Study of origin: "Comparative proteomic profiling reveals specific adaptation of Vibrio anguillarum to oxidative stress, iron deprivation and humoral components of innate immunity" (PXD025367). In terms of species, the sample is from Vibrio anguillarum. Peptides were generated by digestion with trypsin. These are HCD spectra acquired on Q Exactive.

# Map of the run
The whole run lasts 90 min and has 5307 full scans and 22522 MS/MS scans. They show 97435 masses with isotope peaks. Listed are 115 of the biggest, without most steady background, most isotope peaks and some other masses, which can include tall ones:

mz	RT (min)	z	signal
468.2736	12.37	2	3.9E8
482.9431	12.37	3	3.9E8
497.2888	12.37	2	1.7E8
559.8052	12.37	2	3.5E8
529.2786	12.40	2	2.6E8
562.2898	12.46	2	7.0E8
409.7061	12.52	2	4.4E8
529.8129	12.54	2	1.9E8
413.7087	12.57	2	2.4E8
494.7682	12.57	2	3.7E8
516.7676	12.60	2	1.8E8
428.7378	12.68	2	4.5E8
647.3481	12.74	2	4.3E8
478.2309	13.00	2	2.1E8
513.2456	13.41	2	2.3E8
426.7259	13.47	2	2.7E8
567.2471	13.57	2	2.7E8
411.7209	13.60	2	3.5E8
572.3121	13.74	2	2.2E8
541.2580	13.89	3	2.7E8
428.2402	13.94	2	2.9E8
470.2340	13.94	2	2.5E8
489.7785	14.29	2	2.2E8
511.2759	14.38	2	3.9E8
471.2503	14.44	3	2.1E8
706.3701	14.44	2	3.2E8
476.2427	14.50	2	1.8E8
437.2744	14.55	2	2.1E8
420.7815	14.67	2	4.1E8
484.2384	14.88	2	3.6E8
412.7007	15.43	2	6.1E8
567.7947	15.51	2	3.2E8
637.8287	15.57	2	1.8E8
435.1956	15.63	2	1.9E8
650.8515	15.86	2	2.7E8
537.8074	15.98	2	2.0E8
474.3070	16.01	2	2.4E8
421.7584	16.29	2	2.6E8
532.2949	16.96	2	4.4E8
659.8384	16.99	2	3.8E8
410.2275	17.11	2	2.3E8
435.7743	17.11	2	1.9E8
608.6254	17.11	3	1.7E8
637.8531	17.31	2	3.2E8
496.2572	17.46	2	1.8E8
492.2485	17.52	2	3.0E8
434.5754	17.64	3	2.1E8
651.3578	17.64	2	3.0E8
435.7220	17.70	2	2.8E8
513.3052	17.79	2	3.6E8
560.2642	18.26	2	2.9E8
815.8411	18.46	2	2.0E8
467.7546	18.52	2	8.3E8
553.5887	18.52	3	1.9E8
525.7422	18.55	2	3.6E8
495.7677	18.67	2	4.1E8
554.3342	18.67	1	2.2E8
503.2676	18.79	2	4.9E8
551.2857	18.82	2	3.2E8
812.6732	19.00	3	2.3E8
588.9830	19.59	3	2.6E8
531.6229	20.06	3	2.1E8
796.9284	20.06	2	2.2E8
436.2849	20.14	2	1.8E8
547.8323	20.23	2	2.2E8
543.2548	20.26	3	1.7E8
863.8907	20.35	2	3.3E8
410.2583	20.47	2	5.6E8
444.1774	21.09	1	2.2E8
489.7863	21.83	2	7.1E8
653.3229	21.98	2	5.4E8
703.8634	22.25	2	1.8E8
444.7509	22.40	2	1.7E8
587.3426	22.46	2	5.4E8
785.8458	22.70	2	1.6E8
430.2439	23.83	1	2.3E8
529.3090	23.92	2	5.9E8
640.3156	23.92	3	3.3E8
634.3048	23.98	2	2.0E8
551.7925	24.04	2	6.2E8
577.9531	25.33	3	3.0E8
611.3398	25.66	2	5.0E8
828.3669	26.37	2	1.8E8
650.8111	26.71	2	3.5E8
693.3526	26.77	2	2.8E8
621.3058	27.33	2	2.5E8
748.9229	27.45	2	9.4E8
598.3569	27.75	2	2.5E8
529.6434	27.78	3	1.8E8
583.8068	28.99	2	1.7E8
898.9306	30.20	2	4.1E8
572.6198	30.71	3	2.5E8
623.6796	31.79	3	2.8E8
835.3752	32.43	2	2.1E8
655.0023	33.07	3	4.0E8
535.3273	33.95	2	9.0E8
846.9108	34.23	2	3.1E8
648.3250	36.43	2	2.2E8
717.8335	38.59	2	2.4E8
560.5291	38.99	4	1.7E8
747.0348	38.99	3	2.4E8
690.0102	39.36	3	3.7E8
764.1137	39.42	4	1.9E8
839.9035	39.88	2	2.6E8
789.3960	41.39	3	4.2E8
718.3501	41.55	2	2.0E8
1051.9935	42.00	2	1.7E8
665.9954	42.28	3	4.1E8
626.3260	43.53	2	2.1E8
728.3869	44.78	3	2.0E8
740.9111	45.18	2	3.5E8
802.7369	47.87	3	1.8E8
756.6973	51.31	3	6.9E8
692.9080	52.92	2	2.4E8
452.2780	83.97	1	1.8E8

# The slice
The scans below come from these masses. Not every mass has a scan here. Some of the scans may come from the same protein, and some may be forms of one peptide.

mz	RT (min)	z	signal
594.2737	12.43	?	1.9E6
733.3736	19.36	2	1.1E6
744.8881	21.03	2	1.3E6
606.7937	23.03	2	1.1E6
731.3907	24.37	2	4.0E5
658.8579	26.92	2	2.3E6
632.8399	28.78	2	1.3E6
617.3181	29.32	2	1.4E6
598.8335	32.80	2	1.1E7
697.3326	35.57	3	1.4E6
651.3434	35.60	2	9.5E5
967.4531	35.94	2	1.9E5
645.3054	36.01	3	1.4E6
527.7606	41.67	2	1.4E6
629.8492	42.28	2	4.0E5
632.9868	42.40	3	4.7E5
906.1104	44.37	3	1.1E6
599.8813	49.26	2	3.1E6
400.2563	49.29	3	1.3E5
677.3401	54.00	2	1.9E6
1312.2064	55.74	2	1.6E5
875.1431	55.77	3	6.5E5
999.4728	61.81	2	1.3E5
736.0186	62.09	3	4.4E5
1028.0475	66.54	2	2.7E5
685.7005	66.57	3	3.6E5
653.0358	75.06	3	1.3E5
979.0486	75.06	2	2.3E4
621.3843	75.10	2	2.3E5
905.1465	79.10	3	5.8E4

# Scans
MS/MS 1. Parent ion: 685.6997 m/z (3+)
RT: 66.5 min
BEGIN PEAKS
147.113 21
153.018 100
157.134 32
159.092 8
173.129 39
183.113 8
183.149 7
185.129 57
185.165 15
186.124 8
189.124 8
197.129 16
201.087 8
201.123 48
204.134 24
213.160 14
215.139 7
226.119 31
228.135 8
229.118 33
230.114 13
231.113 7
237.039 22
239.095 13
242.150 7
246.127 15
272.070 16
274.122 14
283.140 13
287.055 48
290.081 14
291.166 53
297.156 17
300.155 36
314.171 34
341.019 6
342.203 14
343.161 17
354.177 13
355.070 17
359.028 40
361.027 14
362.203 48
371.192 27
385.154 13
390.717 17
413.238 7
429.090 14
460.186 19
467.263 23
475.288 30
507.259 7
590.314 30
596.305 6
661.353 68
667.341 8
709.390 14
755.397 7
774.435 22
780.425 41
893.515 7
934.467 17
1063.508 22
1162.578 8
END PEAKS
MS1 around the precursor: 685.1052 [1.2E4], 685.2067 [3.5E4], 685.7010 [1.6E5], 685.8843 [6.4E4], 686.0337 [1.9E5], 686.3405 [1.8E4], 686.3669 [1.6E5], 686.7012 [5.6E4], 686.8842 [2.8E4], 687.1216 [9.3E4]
Assignments: 147.113 y1 | 204.134 y2 | 291.166 y3 | 362.203 y4 | 475.288 y5 | 590.314 y6 | 661.353 y7 | 774.435 y8 | 934.467 y9 | 1063.508 y10 | 1162.578 y11 | 185.129 b2 | 314.171 b3 | 709.390 b7 | 780.425 b8 | 893.515 b9 | 186.124 y2-H2O | 157.134 a2 | 283.140 int(GPQ) | 297.156 int(PQA) | 300.155 int(ELG) | 342.203 int(LVE) | 354.177 int(GPQA) | 371.192 int(AELG) | 413.238 int(ALVE) | 460.186 int(C(cam)IAD)
Call: LAELGPQALVEC(cam)IADIASGK [firm]

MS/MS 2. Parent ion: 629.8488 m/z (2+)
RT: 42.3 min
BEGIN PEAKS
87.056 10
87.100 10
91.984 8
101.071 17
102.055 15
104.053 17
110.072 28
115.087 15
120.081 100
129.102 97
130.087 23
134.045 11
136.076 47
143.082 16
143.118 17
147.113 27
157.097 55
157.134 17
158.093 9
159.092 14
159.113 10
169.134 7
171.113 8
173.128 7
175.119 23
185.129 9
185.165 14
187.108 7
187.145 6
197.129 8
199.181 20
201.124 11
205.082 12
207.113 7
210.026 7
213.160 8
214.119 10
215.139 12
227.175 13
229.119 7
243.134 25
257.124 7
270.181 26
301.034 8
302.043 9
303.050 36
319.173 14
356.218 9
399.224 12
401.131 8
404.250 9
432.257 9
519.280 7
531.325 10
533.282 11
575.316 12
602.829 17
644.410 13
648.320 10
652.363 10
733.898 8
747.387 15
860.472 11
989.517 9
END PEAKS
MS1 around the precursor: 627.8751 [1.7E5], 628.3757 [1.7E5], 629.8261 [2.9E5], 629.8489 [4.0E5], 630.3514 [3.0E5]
Assignments: 147.113 y1 | 404.250 y3 | 519.280 y4 | 648.320 y5 | 747.387 y6 | 860.472 y7 | 989.517 y8 | 157.097 b1 | 270.181 b2 | 399.224 b3 | 130.087 y1-NH3 | 129.102 a1 | 356.218 int(LEL) | 102.055 immonium E
Call: (carb)-LLELVEDKEK [good]

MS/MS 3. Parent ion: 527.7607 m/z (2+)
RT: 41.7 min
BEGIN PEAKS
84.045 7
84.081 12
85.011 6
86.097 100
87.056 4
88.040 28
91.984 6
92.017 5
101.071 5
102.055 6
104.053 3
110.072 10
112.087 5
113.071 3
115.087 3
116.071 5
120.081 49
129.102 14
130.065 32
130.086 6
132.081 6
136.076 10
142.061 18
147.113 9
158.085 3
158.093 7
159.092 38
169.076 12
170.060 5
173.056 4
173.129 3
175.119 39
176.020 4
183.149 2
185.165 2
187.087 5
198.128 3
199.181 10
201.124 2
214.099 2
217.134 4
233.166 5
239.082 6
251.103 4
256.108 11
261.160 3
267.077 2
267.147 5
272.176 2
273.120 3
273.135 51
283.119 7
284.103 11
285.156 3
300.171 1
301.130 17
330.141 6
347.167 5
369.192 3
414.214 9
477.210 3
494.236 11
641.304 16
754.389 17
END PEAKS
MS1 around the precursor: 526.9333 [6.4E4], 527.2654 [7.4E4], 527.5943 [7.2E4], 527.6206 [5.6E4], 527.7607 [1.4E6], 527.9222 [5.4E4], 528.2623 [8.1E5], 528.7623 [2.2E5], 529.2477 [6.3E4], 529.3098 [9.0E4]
Assignments: 175.119 y1 | 347.167 y3 | 494.236 y4 | 641.304 y5 | 754.389 y6 | 301.130 b2 | 414.214 b3 | 158.093 y1-NH3 | 273.120 y2-NH3 | 330.141 y3-NH3 | 477.210 y4-NH3 | 283.119 b2-H2O | 284.103 b2-NH3 | 87.056 a1 | 273.135 a2 | 173.056 int(GD) | 233.166 int(LF-CO) | 261.160 int(LF) | 272.176 int(WL-CO) | 300.171 int(WL) | 86.097 immonium L/I | 88.040 immonium D | 112.087 immonium R-NH3 | 120.081 immonium F | 159.092 immonium W
Call: NWLFFGDR [firm]

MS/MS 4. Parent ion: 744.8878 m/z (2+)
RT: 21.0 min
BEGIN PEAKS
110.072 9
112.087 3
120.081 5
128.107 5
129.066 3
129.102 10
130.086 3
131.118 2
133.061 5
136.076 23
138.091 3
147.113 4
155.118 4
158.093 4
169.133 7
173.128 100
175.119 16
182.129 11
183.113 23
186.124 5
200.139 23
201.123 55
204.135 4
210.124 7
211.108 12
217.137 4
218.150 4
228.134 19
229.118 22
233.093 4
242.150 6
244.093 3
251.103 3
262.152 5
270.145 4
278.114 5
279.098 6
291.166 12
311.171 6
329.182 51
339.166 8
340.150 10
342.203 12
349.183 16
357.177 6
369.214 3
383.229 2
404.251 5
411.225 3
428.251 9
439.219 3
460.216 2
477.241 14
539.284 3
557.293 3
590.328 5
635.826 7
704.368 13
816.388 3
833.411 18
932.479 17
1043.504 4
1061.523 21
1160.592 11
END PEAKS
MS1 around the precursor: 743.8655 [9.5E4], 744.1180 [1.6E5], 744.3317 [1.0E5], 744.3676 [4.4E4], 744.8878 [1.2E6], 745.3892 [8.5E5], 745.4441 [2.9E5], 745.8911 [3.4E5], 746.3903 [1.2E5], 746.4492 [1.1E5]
Assignments: 175.119 y1 | 262.152 y2 | 349.183 y3 | 477.241 y4 | 590.328 y5 | 704.368 y6 | 833.411 y7 | 932.479 y8 | 1061.523 y9 | 1160.592 y10 | 201.123 b2 | 329.182 b3 | 428.251 b4 | 557.293 b5 | 158.093 y1-NH3 | 460.216 y4-NH3 | 816.388 y7-NH3 | 1043.504 y9-H2O | 635.826 y11-H2O++ | 183.113 b2-H2O | 311.171 b3-H2O | 411.225 b4-NH3 | 539.284 b5-H2O | 173.128 a2 | 200.139 int(QV-CO) | 211.108 int(VE-H2O) | 228.134 int(QV) | 229.118 int(VE) | 242.150 int(IQ) | 244.093 int(EN) | 339.166 int(QVE-H2O) | 357.177 int(QVE) | 112.087 immonium R-NH3
Call: SIQVEVENLQSSR [firm]

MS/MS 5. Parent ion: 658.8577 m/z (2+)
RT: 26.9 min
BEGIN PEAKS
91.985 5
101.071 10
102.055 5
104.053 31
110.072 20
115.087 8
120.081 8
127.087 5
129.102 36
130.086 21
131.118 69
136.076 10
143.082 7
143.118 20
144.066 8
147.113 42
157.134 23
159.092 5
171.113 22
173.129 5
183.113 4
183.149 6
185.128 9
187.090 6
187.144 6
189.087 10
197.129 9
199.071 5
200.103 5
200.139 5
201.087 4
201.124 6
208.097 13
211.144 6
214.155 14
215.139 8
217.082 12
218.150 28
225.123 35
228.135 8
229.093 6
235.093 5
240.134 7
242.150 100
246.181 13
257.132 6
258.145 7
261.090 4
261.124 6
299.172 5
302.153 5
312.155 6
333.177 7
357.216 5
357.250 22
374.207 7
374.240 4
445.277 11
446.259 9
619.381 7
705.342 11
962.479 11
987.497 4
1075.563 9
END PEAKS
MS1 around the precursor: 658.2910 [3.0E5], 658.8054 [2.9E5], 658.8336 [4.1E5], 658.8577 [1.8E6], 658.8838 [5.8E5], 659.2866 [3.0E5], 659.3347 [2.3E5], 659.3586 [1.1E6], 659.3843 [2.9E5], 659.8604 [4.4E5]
Assignments: 147.113 y1 | 218.150 y2 | 333.177 y3 | 446.259 y4 | 705.342 y7 | 962.479 y10 | 1075.563 y11 | 242.150 b2 | 129.102 y1-H2O | 130.086 y1-NH3 | 200.139 y2-H2O | 201.124 y2-NH3 | 225.123 b2-NH3 | 214.155 a2 | 240.134 int(IGS-H2O) | 258.145 int(IGS) | 299.172 int(QIG) | 101.071 immonium Q
Call: LQIGSLGSDLDAK [firm]

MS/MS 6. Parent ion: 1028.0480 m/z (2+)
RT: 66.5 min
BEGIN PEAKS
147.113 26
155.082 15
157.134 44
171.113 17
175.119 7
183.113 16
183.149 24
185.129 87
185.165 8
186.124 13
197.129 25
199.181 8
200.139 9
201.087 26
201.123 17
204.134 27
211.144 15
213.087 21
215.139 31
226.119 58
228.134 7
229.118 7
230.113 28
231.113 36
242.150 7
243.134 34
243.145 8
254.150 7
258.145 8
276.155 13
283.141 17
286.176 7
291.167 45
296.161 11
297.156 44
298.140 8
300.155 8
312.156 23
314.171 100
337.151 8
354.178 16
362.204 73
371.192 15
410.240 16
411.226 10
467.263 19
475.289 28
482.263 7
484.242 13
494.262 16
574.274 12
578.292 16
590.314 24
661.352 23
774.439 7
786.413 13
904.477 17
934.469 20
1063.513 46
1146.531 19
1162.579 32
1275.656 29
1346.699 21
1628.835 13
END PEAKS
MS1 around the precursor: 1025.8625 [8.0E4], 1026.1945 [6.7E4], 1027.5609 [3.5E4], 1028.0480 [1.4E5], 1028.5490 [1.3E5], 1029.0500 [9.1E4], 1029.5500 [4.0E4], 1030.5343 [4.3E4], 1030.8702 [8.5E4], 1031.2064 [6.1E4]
Same neutral mass as scan 1, in a different charge state and at about the same time. Shared peaks include that scan's y4, y5, y6, y7, y8, y9, y10 and y11.
Assignments: 147.113 y1 | 204.134 y2 | 291.167 y3 | 362.204 y4 | 475.289 y5 | 590.314 y6 | 661.352 y7 | 774.439 y8 | 934.469 y9 | 1063.513 y10 | 1162.579 y11 | 1275.656 y12 | 1346.699 y13 | 786.413 y15++ | 1628.835 y16 | 185.129 b2 | 314.171 b3 | 186.124 y2-H2O | 296.161 b3-H2O | 157.134 a2 | 286.176 a3 | 155.082 int(GP) | 171.113 int(LG) | 201.087 int(AE) | 201.123 int(VE-CO) | 215.139 int(EL-CO) | 226.119 int(PQ) | 229.118 int(VE) | 243.134 int(EL) | 283.141 int(GPQ) | 297.156 int(PQA) | 300.155 int(ELG) | 354.178 int(GPQA) | 371.192 int(AELG) | 410.240 int(PQAL)
Call: LAELGPQALVEC(cam)IADIASGK [firm]

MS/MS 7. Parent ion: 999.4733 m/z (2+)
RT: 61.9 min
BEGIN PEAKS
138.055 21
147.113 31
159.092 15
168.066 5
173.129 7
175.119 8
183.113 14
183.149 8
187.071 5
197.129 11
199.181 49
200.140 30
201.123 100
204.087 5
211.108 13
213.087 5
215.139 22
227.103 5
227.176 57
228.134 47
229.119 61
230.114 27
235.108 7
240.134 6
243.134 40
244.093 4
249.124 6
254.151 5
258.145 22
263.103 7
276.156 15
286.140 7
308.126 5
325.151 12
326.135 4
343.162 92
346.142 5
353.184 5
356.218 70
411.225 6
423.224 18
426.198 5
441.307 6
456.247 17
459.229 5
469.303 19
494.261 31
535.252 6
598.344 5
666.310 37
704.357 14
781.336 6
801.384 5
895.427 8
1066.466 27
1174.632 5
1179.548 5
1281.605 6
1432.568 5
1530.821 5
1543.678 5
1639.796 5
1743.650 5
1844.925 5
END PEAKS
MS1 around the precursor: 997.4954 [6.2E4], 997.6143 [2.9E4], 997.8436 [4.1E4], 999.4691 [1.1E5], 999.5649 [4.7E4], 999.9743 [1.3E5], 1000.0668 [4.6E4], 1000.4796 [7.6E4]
Assignments: 147.113 y1 | 276.156 y2 | 423.224 y3 | 494.261 y4 | 666.310 y6 | 781.336 y7 | 1066.466 y10 | 1179.548 y11 | 229.119 b2 | 343.162 b3 | 456.247 b4 | 258.145 y2-H2O | 211.108 b2-H2O | 325.151 b3-H2O | 326.135 b3-NH3 | 801.384 b7-H2O | 201.123 a2 | 187.071 int(DA) | 197.129 int(TL-H2O) | 200.140 int(LN-CO) | 215.139 int(TL) | 228.134 int(LN) | 235.108 int(DF-CO) | 244.093 int(GDA) | 249.124 int(FT) | 263.103 int(DF) | 286.140 int(LGD)
Call: DLNLDFTLGDLDGDAFEK [firm]

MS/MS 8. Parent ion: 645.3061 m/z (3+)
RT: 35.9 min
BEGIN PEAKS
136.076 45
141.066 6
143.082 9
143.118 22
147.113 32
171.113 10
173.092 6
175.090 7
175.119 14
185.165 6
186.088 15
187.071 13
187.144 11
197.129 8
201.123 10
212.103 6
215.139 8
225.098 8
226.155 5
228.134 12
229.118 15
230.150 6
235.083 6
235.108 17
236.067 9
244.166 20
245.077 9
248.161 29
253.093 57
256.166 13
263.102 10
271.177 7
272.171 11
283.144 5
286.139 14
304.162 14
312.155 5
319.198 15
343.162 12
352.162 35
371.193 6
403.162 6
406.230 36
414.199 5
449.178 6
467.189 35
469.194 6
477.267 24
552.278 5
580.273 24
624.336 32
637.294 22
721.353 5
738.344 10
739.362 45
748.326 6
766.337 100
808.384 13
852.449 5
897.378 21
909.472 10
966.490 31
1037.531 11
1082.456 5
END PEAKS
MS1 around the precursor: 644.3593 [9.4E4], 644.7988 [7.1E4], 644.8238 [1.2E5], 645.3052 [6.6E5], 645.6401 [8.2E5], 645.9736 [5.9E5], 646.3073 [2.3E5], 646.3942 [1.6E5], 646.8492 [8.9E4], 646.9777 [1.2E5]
Assignments: 147.113 y1 | 248.161 y2 | 319.198 y3 | 406.230 y4 | 477.267 y5 | 624.336 y6 | 739.362 y7 | 852.449 y8 | 909.472 y9 | 966.490 y10 | 1037.531 y11 | 253.093 b2 | 352.162 b3 | 467.189 b4 | 580.273 b5 | 637.294 b6 | 766.337 b7 | 897.378 b8 | 1082.456 b11 | 230.150 y2-H2O | 304.162 y6-NH3++ | 721.353 y7-H2O | 235.083 b2-H2O | 449.178 b4-H2O | 748.326 b7-H2O | 225.098 a2 | 552.278 a5 | 738.344 a7 | 143.118 int(LG-CO) | 171.113 int(LG) | 173.092 int(AT) | 186.088 int(AGG) | 187.071 int(GE) | 201.123 int(DL-CO) | 228.134 int(GGL) | 229.118 int(DL) | 235.108 int(DF-CO) | 263.102 int(DF) | 286.139 int(DLG) | 343.162 int(GGLD)
Call: DHVDLGEMAGGLDFASATK [firm]

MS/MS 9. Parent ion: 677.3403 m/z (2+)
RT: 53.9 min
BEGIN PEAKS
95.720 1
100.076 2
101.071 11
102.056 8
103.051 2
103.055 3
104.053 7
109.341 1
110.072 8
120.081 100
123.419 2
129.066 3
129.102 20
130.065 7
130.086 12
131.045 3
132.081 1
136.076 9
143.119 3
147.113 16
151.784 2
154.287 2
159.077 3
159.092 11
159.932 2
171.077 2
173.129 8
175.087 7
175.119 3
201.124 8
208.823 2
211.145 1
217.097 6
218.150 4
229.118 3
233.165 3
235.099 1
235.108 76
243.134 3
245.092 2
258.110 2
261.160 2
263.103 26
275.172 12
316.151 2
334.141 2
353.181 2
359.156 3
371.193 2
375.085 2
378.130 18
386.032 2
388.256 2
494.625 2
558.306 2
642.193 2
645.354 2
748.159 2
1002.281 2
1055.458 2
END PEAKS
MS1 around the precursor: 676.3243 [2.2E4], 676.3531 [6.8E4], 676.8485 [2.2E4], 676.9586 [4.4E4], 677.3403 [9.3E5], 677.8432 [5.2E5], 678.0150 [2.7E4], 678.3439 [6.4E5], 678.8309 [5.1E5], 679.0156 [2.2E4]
Assignments: 147.113 y1 | 218.150 y2 | 275.172 y3 | 388.256 y4 | 645.354 y6 | 263.103 b2 | 378.130 b3 | 129.102 y1-H2O | 130.086 y1-NH3 | 201.124 y2-NH3 | 245.092 b2-H2O | 235.108 a2 | 129.066 int(GA) | 233.165 int(FL-CO) | 243.134 int(LE) | 258.110 int(EQ) | 261.160 int(FL) | 334.141 int(FDA) | 353.181 int(LEQ-H2O) | 371.193 int(LEQ) | 101.071 immonium Q | 102.056 immonium E | 120.081 immonium F
Call: DFDAFLEQLGAK [firm]

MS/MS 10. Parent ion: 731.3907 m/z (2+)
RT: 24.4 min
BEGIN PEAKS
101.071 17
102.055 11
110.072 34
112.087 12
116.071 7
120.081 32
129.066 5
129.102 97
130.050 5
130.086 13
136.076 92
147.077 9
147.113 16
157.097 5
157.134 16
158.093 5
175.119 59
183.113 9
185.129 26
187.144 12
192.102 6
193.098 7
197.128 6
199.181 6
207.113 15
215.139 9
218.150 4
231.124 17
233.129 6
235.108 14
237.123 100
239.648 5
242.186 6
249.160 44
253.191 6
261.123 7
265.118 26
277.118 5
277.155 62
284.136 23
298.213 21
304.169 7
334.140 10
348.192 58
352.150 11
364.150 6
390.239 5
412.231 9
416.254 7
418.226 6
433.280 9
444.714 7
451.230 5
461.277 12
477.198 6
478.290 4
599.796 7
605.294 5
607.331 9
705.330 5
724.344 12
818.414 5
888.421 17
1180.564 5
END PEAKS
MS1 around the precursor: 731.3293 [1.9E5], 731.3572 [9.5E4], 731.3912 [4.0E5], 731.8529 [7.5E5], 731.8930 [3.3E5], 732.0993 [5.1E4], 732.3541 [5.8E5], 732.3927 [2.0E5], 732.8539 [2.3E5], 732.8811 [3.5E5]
Assignments: 147.077 y1 | 284.136 y2 | 412.231 y3 | 888.421 y7 | 444.714 y7++ | 277.155 b2 | 348.192 b3 | 461.277 b4 | 129.066 y1-H2O | 130.050 y1-NH3 | 249.160 a2 | 433.280 a4 | 298.213 int(LAL) | 477.198 int(PYTD) | 605.294 int(PYTDK) | 101.071 immonium Q | 110.072 immonium H | 136.076 immonium Y
Call: YLALLPYTDKHQ [firm]

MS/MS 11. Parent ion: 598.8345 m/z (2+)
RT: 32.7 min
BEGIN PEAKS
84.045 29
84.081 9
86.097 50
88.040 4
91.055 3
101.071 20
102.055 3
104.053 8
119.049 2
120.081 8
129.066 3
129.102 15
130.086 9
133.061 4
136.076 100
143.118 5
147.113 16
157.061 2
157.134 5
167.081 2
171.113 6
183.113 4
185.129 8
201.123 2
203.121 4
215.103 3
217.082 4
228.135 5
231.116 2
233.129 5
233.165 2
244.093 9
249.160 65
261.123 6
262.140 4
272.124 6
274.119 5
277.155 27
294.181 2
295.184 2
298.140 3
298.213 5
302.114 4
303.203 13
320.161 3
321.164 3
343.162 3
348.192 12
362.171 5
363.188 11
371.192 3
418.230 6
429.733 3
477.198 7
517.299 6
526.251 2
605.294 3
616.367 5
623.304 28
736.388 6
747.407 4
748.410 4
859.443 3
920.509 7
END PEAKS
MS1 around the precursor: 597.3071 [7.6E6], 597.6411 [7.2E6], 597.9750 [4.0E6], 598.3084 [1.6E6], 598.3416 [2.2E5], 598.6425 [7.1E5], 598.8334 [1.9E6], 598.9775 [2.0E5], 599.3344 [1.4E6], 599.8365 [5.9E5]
Compared with scan 10, the neutral mass is about 265.11 Da lighter. Shared peaks include scan 10's b2 and b3. Moved by the same mass: that scan's y7 to 623.304 (y5 here).
Assignments: 147.113 y1 | 262.140 y2 | 363.188 y3 | 526.251 y4 | 623.304 y5 | 736.388 y6 | 920.509 y8 | 517.299 y9++ | 277.155 b2 | 348.192 b3 | 129.102 y1-H2O | 130.086 y1-NH3 | 605.294 y5-H2O | 249.160 a2 | 157.134 int(LA-CO) | 185.129 int(LA) | 217.082 int(TD) | 233.129 int(PY-CO) | 261.123 int(PY) | 298.213 int(LAL) | 362.171 int(PYT) | 477.198 int(PYTD) | 84.081 immonium K-NH3 | 86.097 immonium L/I | 88.040 immonium D | 136.076 immonium Y
Call: YLALLPYTDK [firm]
Likely co-fragmented peptide: LGSSEVDQVQMVVDGVK (3+, m/z 597.31): 171.113 b2 | 303.203 y3 | 418.230 y4 | 616.367 y6 | 747.407 y7

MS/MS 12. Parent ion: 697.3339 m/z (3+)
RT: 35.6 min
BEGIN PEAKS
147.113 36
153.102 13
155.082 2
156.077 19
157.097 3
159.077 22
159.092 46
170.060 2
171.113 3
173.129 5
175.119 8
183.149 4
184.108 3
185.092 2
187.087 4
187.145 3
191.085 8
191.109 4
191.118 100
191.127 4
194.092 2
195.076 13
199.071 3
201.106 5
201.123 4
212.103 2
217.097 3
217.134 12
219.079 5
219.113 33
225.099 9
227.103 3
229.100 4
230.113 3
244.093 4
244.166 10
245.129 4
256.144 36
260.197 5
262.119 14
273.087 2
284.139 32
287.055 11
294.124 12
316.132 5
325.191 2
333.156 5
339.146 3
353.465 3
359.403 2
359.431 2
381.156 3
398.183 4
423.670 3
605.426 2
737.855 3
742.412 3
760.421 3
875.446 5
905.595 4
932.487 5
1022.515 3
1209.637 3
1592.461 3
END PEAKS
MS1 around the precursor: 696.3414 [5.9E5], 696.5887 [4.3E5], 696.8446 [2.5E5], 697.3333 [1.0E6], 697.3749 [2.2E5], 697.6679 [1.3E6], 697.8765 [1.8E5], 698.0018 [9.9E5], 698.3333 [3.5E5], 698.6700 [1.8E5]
Assignments: 147.113 y1 | 260.197 y2 | 760.421 y7 | 875.446 y8 | 1022.515 y9 | 737.855 y13++ | 219.113 b2 | 333.156 b3 | 742.412 y7-H2O | 316.132 b3-NH3 | 191.118 a2 | 171.113 int(VA) | 173.129 int(SI-CO) | 184.108 int(NP-CO) | 191.085 int(MS-CO) | 201.106 int(PM-CO) | 201.123 int(SI) | 212.103 int(NP) | 219.079 int(MS) | 225.099 int(SH) | 229.100 int(PM) | 244.093 int(EN) | 256.144 int(PW-CO) | 262.119 int(FN) | 284.139 int(PW) | 398.183 int(NPW) | 159.092 immonium W
Call: AFNPWPMSHFDVAENSIK [good]

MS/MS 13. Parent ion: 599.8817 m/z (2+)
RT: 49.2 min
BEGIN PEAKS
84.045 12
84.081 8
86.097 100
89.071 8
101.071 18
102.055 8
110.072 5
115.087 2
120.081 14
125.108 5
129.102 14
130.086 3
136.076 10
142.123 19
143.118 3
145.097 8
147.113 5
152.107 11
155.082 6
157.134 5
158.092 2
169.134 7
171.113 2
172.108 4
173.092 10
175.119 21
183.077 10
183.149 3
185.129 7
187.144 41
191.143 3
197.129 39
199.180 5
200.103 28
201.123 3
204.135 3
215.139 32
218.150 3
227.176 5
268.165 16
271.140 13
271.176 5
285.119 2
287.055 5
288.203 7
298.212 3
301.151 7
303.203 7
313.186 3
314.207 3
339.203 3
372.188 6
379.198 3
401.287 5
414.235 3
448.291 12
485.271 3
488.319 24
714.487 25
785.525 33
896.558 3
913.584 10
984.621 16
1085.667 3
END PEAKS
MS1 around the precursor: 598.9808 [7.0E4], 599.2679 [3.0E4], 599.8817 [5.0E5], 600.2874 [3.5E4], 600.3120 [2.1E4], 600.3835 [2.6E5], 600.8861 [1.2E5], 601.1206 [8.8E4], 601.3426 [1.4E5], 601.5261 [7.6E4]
Assignments: 175.119 y1 | 288.203 y2 | 401.287 y3 | 488.319 y4 | 714.487 y6 | 785.525 y7 | 913.584 y8 | 984.621 y9 | 1085.667 y10 | 215.139 b2 | 414.235 b4 | 485.271 b5 | 158.092 y1-NH3 | 271.176 y2-NH3 | 896.558 y8-NH3 | 448.291 y8-H2O++ | 197.129 b2-H2O | 268.165 b3-H2O | 187.144 a2 | 145.097 int(TA-CO) | 155.082 int(TA-H2O) | 157.134 int(AL-CO) | 172.108 int(AQ-CO) | 173.092 int(TA) | 185.129 int(AL) | 199.180 int(LL-CO) | 200.103 int(AQ) | 201.123 int(LS) | 227.176 int(LL) | 271.140 int(AQA) | 298.212 int(ALL) | 301.151 int(TAQ) | 313.186 int(QAL) | 314.207 int(LLS) | 372.188 int(TAQA) | 84.045 immonium Q-NH3 | 86.097 immonium L/I | 101.071 immonium Q
Call: LTAQALLSLLR [firm]

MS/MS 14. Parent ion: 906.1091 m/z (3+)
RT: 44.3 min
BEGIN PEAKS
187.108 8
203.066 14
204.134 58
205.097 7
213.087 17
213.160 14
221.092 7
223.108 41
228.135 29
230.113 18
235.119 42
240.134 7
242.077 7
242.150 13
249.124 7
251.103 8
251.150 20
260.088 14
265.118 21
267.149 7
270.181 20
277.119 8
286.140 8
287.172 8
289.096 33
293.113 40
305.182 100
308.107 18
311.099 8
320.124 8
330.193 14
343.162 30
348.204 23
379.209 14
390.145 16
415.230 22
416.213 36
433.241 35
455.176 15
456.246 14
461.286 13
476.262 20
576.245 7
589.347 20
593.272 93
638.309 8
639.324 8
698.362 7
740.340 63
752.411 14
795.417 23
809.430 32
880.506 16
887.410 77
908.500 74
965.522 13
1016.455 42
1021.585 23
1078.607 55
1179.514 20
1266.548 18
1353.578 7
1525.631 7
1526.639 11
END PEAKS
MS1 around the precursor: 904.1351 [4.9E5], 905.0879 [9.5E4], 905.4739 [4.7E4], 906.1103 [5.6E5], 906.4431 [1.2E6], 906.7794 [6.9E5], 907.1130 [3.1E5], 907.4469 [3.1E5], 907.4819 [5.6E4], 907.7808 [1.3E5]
Assignments: 204.134 y2 | 305.182 y3 | 433.241 y4 | 593.272 y5 | 740.340 y6 | 887.410 y7 | 1016.455 y8 | 1179.514 y9 | 1266.548 y10 | 1353.578 y11 | 1525.631 y13 | 348.204 b3 | 461.286 b4 | 589.347 b5 | 752.411 b6 | 809.430 b7 | 908.500 b8 | 1021.585 b9 | 1078.607 b10 | 187.108 y2-NH3 | 287.172 y3-H2O | 415.230 y4-H2O | 416.213 y4-NH3 | 576.245 y5-NH3 | 330.193 b3-H2O | 880.506 a8 | 203.066 int(DS) | 213.160 int(VI) | 221.092 int(YG) | 223.108 int(SY-CO) | 228.135 int(GLG) | 230.113 int(QT) | 235.119 int(PH) | 242.077 int(GDS-H2O) | 242.150 int(LQ) | 249.124 int(EF-CO) | 251.103 int(SY) | 251.150 int(HL) | 260.088 int(GDS) | 265.118 int(YE-CO) | 270.181 int(GVI) | 277.119 int(EF) | 286.140 int(LGD) | 289.096 int(C(cam)Q) | 293.113 int(YE) | 308.107 int(FC(cam)) | 343.162 int(GLGD) | 379.209 int(HLQ) | 390.145 int(C(cam)QT) | 455.176 int(FFC(cam)) | 476.262 int(PHLQ) | 639.324 int(PHLQY) | 1526.639 y13 M+1
Call: LPHLQYGVIGLGDSSYEFFC(cam)QTGK [firm]

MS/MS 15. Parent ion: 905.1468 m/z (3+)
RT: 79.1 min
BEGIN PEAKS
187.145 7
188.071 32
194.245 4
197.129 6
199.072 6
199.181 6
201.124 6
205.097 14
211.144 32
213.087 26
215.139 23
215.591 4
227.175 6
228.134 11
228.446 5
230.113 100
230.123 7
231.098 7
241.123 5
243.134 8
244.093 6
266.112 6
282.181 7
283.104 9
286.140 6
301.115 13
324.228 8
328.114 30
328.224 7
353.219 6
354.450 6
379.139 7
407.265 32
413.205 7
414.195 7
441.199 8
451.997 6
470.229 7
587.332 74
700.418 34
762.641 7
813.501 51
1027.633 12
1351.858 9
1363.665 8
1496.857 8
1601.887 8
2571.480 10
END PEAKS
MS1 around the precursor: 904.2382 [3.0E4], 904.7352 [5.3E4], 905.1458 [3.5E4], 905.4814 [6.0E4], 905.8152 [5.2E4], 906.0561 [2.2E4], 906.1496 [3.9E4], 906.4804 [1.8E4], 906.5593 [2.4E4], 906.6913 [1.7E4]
Assignments: 587.332 y5 | 700.418 y6 | 813.501 y7 | 1027.633 y9 | 301.115 b3 | 414.195 b4 | 283.104 b3-H2O | 282.181 int(LPA) | 324.228 int(PLL) | 328.224 int(LLT)
Call: EGNLEFENGNQMPLLTLLLPALMR [good]

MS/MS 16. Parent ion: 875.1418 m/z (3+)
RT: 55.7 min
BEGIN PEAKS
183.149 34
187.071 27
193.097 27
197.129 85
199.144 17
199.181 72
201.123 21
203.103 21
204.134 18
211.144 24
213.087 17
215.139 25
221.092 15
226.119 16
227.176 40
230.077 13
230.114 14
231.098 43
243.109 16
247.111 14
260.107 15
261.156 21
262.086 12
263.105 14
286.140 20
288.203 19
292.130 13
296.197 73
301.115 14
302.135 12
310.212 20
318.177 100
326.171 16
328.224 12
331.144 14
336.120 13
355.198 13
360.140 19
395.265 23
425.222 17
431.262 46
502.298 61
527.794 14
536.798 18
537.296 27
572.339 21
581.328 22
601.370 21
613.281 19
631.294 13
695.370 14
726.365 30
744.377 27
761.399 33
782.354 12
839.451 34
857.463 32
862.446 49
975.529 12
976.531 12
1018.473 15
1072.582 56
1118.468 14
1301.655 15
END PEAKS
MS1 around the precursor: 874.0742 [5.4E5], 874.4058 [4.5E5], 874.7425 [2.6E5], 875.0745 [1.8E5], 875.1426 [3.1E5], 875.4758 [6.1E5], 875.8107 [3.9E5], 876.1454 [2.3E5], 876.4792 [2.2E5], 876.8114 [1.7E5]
Assignments: 204.134 y2 | 261.156 y3 | 318.177 y4 | 431.262 y5 | 502.298 y6 | 601.370 y7 | 761.399 y8 | 862.446 y9 | 975.529 y10 | 1072.582 y11 | 536.798 y11++ | 1301.655 y13 | 227.176 b2 | 328.224 b3 | 744.377 b7 | 857.463 b8 | 527.794 y11-H2O++ | 310.212 b3-H2O | 726.365 b7-H2O | 839.451 b8-H2O | 199.181 a2 | 183.149 int(IP-CO) | 187.071 int(AD) | 197.129 int(PV) | 199.144 int(VV) | 203.103 int(TE-CO) | 211.144 int(IP) | 213.087 int(TE-H2O) | 215.139 int(LT) | 230.077 int(DN) | 231.098 int(TE) | 260.107 int(C(cam)V) | 262.086 int(TC(cam)) | 286.140 int(VAD) | 296.197 int(PVV) | 301.115 int(ADN) | 331.144 int(C(cam)VA) | 360.140 int(TEE) | 395.265 int(PVVV) | 581.328 int(PVVVAD) | 976.531 y10 M+1
Call: LLTEETGIPVVVADNPLTC(cam)VALGGGK [firm]

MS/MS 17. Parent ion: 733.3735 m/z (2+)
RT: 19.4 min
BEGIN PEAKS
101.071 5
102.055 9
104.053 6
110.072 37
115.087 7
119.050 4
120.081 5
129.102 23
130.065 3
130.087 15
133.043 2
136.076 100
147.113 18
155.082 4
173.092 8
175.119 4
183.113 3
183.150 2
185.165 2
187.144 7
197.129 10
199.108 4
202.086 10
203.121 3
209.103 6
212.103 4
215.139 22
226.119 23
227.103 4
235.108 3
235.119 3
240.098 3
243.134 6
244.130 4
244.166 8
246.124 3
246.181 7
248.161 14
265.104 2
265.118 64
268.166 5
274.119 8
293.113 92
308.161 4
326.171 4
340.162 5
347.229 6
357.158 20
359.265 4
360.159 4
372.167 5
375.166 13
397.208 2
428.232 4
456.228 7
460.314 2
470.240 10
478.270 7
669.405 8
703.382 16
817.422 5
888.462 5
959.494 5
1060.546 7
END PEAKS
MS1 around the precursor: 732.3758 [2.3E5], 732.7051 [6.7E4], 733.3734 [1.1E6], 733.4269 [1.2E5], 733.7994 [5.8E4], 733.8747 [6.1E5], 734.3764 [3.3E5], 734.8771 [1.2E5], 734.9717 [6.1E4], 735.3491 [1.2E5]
Assignments: 147.113 y1 | 248.161 y2 | 347.229 y3 | 478.270 y4 | 703.382 y6 | 817.422 y7 | 888.462 y8 | 959.494 y9 | 1060.546 y10 | 293.113 b2 | 129.102 y1-H2O | 130.087 y1-NH3 | 265.118 a2 | 155.082 int(TA-H2O) | 173.092 int(TA) | 187.144 int(IT-CO) | 197.129 int(IT-H2O) | 212.103 int(NP) | 215.139 int(IT) | 226.119 int(PQ) | 243.134 int(EI) | 244.130 int(TAA) | 340.162 int(NPQ) | 357.158 int(PQM) | 456.228 int(PQMV) | 101.071 immonium Q | 102.055 immonium E | 104.053 immonium M | 136.076 immonium Y
Call: YEITAANPQMVTK [firm]

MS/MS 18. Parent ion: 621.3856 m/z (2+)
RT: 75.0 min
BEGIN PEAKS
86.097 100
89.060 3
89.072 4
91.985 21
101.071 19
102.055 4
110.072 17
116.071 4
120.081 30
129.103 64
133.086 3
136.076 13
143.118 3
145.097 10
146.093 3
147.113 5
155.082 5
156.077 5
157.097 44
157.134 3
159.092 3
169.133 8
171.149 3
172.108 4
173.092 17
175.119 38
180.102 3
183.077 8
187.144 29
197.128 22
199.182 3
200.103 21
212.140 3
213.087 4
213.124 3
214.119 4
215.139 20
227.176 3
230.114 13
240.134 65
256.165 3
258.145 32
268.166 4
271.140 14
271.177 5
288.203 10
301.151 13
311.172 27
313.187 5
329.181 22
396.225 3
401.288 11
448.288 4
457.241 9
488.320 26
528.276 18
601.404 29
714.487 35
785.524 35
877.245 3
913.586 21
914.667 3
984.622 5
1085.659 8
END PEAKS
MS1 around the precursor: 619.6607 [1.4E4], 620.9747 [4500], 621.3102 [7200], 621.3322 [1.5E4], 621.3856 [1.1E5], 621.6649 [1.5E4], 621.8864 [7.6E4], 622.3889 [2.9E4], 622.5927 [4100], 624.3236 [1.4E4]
Relative to scan 13, the neutral mass is about 43.01 Da heavier. Recurring here: that scan's y2, y3, y4, y6, y7, y8, y9 and y10. Shifted by that mass: scan 13's b2 to 258.145, b4 to 457.241, b5 to 528.276.
Assignments: 175.119 y1 | 288.203 y2 | 401.288 y3 | 488.320 y4 | 601.404 y5 | 714.487 y6 | 785.524 y7 | 913.586 y8 | 984.622 y9 | 1085.659 y10 | 157.097 b1 | 258.145 b2 | 329.181 b3 | 457.241 b4 | 528.276 b5 | 271.177 y2-NH3 | 448.288 y8-H2O++ | 240.134 b2-H2O | 311.172 b3-H2O | 129.103 a1 | 145.097 int(TA-CO) | 155.082 int(TA-H2O) | 172.108 int(AQ-CO) | 173.092 int(TA) | 199.182 int(LL-CO) | 200.103 int(AQ) | 227.176 int(LL) | 271.140 int(AQA) | 301.151 int(TAQ) | 313.187 int(QAL) | 86.097 immonium L/I | 101.071 immonium Q
Call: (carb)-LTAQALLSLLR [good]

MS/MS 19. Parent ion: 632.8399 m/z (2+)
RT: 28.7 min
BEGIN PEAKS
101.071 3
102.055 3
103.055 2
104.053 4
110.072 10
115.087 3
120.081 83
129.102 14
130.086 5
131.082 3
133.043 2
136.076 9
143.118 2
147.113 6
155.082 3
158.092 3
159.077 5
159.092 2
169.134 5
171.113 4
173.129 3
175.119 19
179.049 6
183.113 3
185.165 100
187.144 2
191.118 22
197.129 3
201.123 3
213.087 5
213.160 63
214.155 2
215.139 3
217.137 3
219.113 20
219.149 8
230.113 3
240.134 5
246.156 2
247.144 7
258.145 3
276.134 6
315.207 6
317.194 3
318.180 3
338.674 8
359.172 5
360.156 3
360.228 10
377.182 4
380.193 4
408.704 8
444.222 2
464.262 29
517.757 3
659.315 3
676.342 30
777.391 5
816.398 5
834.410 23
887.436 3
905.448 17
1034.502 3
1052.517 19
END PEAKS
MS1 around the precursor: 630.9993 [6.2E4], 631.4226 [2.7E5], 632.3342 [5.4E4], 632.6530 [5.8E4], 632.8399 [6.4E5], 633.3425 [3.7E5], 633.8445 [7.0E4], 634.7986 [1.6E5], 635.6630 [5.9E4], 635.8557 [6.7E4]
Assignments: 175.119 y1 | 246.156 y2 | 317.194 y3 | 464.262 y4 | 676.342 y6 | 338.674 y6++ | 777.391 y7 | 834.410 y8 | 905.448 y9 | 1052.517 y10 | 213.160 b2 | 360.228 b3 | 158.092 y1-NH3 | 659.315 y6-NH3 | 380.193 y7-H2O++ | 816.398 y8-H2O | 408.704 y8-H2O++ | 887.436 y9-H2O | 444.222 y9-H2O++ | 1034.502 y10-H2O | 517.757 y10-H2O++ | 185.165 a2 | 131.082 int(GT-CO) | 159.077 int(GT) | 191.118 int(FA-CO) | 213.087 int(PD) | 219.113 int(FA) | 219.149 int(VF-CO) | 230.113 int(AGT) | 247.144 int(VF) | 276.134 int(FAG) | 318.180 int(VFA) | 360.156 int(PDF) | 377.182 int(FAGT) | 120.081 immonium F
Call: IVFAGTPDFAAR [firm]

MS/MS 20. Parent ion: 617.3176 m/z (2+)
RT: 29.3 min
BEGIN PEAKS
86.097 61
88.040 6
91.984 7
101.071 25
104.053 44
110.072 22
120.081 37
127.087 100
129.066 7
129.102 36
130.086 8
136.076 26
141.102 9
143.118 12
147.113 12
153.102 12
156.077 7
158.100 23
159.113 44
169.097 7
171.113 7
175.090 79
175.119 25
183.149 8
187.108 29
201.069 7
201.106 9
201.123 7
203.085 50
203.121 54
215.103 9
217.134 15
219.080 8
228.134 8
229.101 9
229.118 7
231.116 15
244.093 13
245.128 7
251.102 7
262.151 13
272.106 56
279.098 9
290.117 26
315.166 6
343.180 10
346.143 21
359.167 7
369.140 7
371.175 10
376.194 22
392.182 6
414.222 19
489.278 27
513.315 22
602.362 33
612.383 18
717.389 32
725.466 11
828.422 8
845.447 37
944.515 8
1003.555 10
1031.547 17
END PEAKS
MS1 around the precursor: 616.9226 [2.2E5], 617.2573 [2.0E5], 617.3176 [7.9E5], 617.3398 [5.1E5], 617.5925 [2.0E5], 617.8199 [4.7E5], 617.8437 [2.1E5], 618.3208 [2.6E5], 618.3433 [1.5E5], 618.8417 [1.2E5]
Assignments: 175.119 y1 | 262.151 y2 | 376.194 y3 | 489.278 y4 | 602.362 y5 | 717.389 y6 | 845.447 y7 | 944.515 y8 | 1031.547 y9 | 203.085 b2 | 290.117 b3 | 245.128 y2-NH3 | 359.167 y3-NH3 | 828.422 y7-NH3 | 414.222 y7-H2O++ | 272.106 b3-H2O | 371.175 b4-H2O | 175.090 a2 | 159.113 int(SV-CO) | 169.097 int(SV-H2O) | 187.108 int(SV) | 201.069 int(MS-H2O) | 201.123 int(DI-CO) | 219.080 int(MS) | 228.134 int(VQ) | 229.118 int(DI) | 244.093 int(QD) | 315.166 int(SVQ) | 86.097 immonium L/I | 88.040 immonium D | 101.071 immonium Q | 104.053 immonium M
Call: AMSVQDILNSR [firm]
Likely co-fragmented peptide: MVDYIVPAGIR (2+, m/z 617.34): 231.116 b2 | 346.143 b3 | 513.315 y5 | 612.383 y6 | 725.466 y7 | 1003.555 y9

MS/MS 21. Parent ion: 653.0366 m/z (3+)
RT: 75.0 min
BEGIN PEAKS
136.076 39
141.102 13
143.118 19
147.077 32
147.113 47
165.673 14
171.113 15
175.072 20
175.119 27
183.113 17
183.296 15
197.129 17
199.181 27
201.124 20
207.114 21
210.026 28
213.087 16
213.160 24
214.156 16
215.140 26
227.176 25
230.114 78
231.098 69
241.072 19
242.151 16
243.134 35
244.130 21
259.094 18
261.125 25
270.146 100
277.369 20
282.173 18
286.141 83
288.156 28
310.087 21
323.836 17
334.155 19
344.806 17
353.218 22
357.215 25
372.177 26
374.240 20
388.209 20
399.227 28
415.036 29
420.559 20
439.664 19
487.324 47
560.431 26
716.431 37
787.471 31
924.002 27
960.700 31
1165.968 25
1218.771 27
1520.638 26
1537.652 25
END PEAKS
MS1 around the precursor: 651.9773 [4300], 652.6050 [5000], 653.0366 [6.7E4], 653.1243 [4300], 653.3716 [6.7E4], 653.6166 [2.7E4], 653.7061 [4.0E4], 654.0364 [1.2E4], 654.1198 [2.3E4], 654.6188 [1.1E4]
Assignments: 147.113 y1 | 374.240 y3 | 487.324 y4 | 716.431 y6 | 787.471 y7 | 175.072 b2 | 288.156 b3 | 357.215 y3-NH3 | 270.146 b3-H2O | 147.077 a2 | 286.141 int(LDG) | 372.177 int(IEE) | 399.227 int(ILDG)
Call: SSILDGLIEELATQIQVK [good]

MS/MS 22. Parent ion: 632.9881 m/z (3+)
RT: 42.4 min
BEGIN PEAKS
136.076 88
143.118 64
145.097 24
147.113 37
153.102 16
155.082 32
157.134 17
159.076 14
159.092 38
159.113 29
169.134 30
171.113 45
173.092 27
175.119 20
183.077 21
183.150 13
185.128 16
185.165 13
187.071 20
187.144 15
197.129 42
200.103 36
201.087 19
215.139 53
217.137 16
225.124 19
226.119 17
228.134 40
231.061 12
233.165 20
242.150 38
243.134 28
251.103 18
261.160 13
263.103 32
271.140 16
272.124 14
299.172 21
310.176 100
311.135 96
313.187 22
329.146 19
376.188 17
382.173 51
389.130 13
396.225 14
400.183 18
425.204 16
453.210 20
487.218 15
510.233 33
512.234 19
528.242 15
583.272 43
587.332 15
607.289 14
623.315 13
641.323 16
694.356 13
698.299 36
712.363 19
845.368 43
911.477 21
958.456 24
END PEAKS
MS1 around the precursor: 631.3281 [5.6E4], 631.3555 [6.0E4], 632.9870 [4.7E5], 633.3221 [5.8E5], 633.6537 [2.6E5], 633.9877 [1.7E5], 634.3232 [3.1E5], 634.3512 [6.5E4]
Assignments: 147.113 y1 | 310.176 y2 | 425.204 y3 | 512.234 y4 | 583.272 y5 | 698.299 y6 | 845.368 y7 | 958.456 y8 | 201.087 b2 | 329.146 b3 | 400.183 b4 | 528.242 b6 | 641.323 b7 | 712.363 b8 | 183.077 b2-H2O | 311.135 b3-H2O | 382.173 b4-H2O | 453.210 b5-H2O | 510.233 b6-H2O | 623.315 b7-H2O | 694.356 b8-H2O | 173.092 a2 | 143.118 int(GI-CO) | 157.134 int(IA-CO) | 159.076 int(AS) | 171.113 int(GI) | 185.128 int(IA) | 187.071 int(DA) | 200.103 int(AQ) | 228.134 int(VQ) | 233.165 int(LF-CO) | 242.150 int(QL) | 261.160 int(LF) | 263.103 int(FD) | 271.140 int(AQA) | 299.172 int(AVQ) | 313.187 int(AAGI) | 376.188 int(LFD) | 389.130 int(DASD) | 136.076 immonium Y
Call: EAQAAGIAVQLFDASDYK [good]

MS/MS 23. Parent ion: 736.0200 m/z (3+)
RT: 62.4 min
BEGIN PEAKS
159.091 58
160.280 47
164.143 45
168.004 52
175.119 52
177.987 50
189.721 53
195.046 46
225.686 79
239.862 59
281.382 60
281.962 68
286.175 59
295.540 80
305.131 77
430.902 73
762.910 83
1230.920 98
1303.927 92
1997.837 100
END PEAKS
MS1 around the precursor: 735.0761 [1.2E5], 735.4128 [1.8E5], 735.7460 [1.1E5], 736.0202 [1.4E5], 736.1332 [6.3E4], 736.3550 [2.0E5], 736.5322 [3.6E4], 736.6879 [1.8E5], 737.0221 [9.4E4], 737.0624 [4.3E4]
Assignments: no assignments
Call: unidentified

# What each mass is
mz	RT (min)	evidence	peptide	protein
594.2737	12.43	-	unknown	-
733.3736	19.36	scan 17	YEITAANPQMVTK	cysJ
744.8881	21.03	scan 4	SIQVEVENLQSSR	serS
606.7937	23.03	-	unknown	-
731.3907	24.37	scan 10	YLALLPYTDKHQ	rpsR
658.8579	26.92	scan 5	LQIGSLGSDLDAK	serS
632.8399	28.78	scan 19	IVFAGTPDFAAR	fmt
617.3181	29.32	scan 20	AMSVQDILNSR	fmt
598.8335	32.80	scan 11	YLALLPYTDK	rpsR
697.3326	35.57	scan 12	AFNPWPMSHFDVAENSIK	fmt
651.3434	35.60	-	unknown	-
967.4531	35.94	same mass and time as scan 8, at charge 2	DHVDLGEMAGGLDFASATK	serS
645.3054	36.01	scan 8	DHVDLGEMAGGLDFASATK	serS
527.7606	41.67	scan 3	NWLFFGDR	cysJ
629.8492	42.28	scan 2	(carb)-LLELVEDKEK	cysJ
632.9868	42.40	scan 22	EAQAAGIAVQLFDASDYK	cysJ
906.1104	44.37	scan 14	LPHLQYGVIGLGDSSYEFFC(cam)QTGK	cysJ
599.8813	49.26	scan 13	LTAQALLSLLR	cysJ
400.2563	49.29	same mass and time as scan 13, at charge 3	LTAQALLSLLR	cysJ
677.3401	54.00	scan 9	DFDAFLEQLGAK	cysJ
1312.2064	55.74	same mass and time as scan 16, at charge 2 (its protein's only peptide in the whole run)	LLTEETGIPVVVADNPLTC(cam)VALGGGK	mreB (rests on one peptide)
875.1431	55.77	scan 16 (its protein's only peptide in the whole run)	LLTEETGIPVVVADNPLTC(cam)VALGGGK	mreB (rests on one peptide)
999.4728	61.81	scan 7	DLNLDFTLGDLDGDAFEK	DUF945 family protein (A0ABD4QVA1)
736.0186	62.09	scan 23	unknown	-
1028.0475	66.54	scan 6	LAELGPQALVEC(cam)IADIASGK	fmt
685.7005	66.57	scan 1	LAELGPQALVEC(cam)IADIASGK	fmt
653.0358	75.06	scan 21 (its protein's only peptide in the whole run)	SSILDGLIEELATQIQVK	ATP-binding protein (A0ABD4QZM1) (rests on one peptide)
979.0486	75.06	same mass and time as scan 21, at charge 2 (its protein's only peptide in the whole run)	SSILDGLIEELATQIQVK	ATP-binding protein (A0ABD4QZM1) (rests on one peptide)
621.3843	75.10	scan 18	(carb)-LTAQALLSLLR	cysJ
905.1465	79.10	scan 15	EGNLEFENGNQMPLLTLLLPALMR	DUF945 family protein (A0ABD4QVA1)

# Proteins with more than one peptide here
- Scans 1, 6, 12, 19 and 20: 4 peptides of Methionyl-tRNA formyltransferase (fmt, A0AAW4BF20). These scans cover residues 7-18, 172-191, 230-247 and 294-304 of its 315 residues.
- Scans 2, 3, 9, 13, 14, 17, 18 and 22: 7 peptides of Sulfite reductase [NADPH] flavoprotein alpha-component (cysJ, A0ABD4QYL5). These scans cover residues 103-120, 161-196, 337-349, 359-368, 389-399 and 501-508 of its 617 residues.
- Scans 4, 5 and 8: 3 peptides of Serine--tRNA ligase (serS, A0A191W4U4). These scans cover residues 39-51, 75-87 and 140-158 of its 435 residues.
- Scans 7 and 15: 2 peptides of DUF945 family protein (PL14_10225, A0ABD4QVA1). These scans cover residues 259-276 and 396-419 of its 419 residues.
- Scans 10 and 11: 2 peptides of Small ribosomal subunit protein bS18 (rpsR, A0A191W134). These scans cover residues 64-75 of its 75 residues.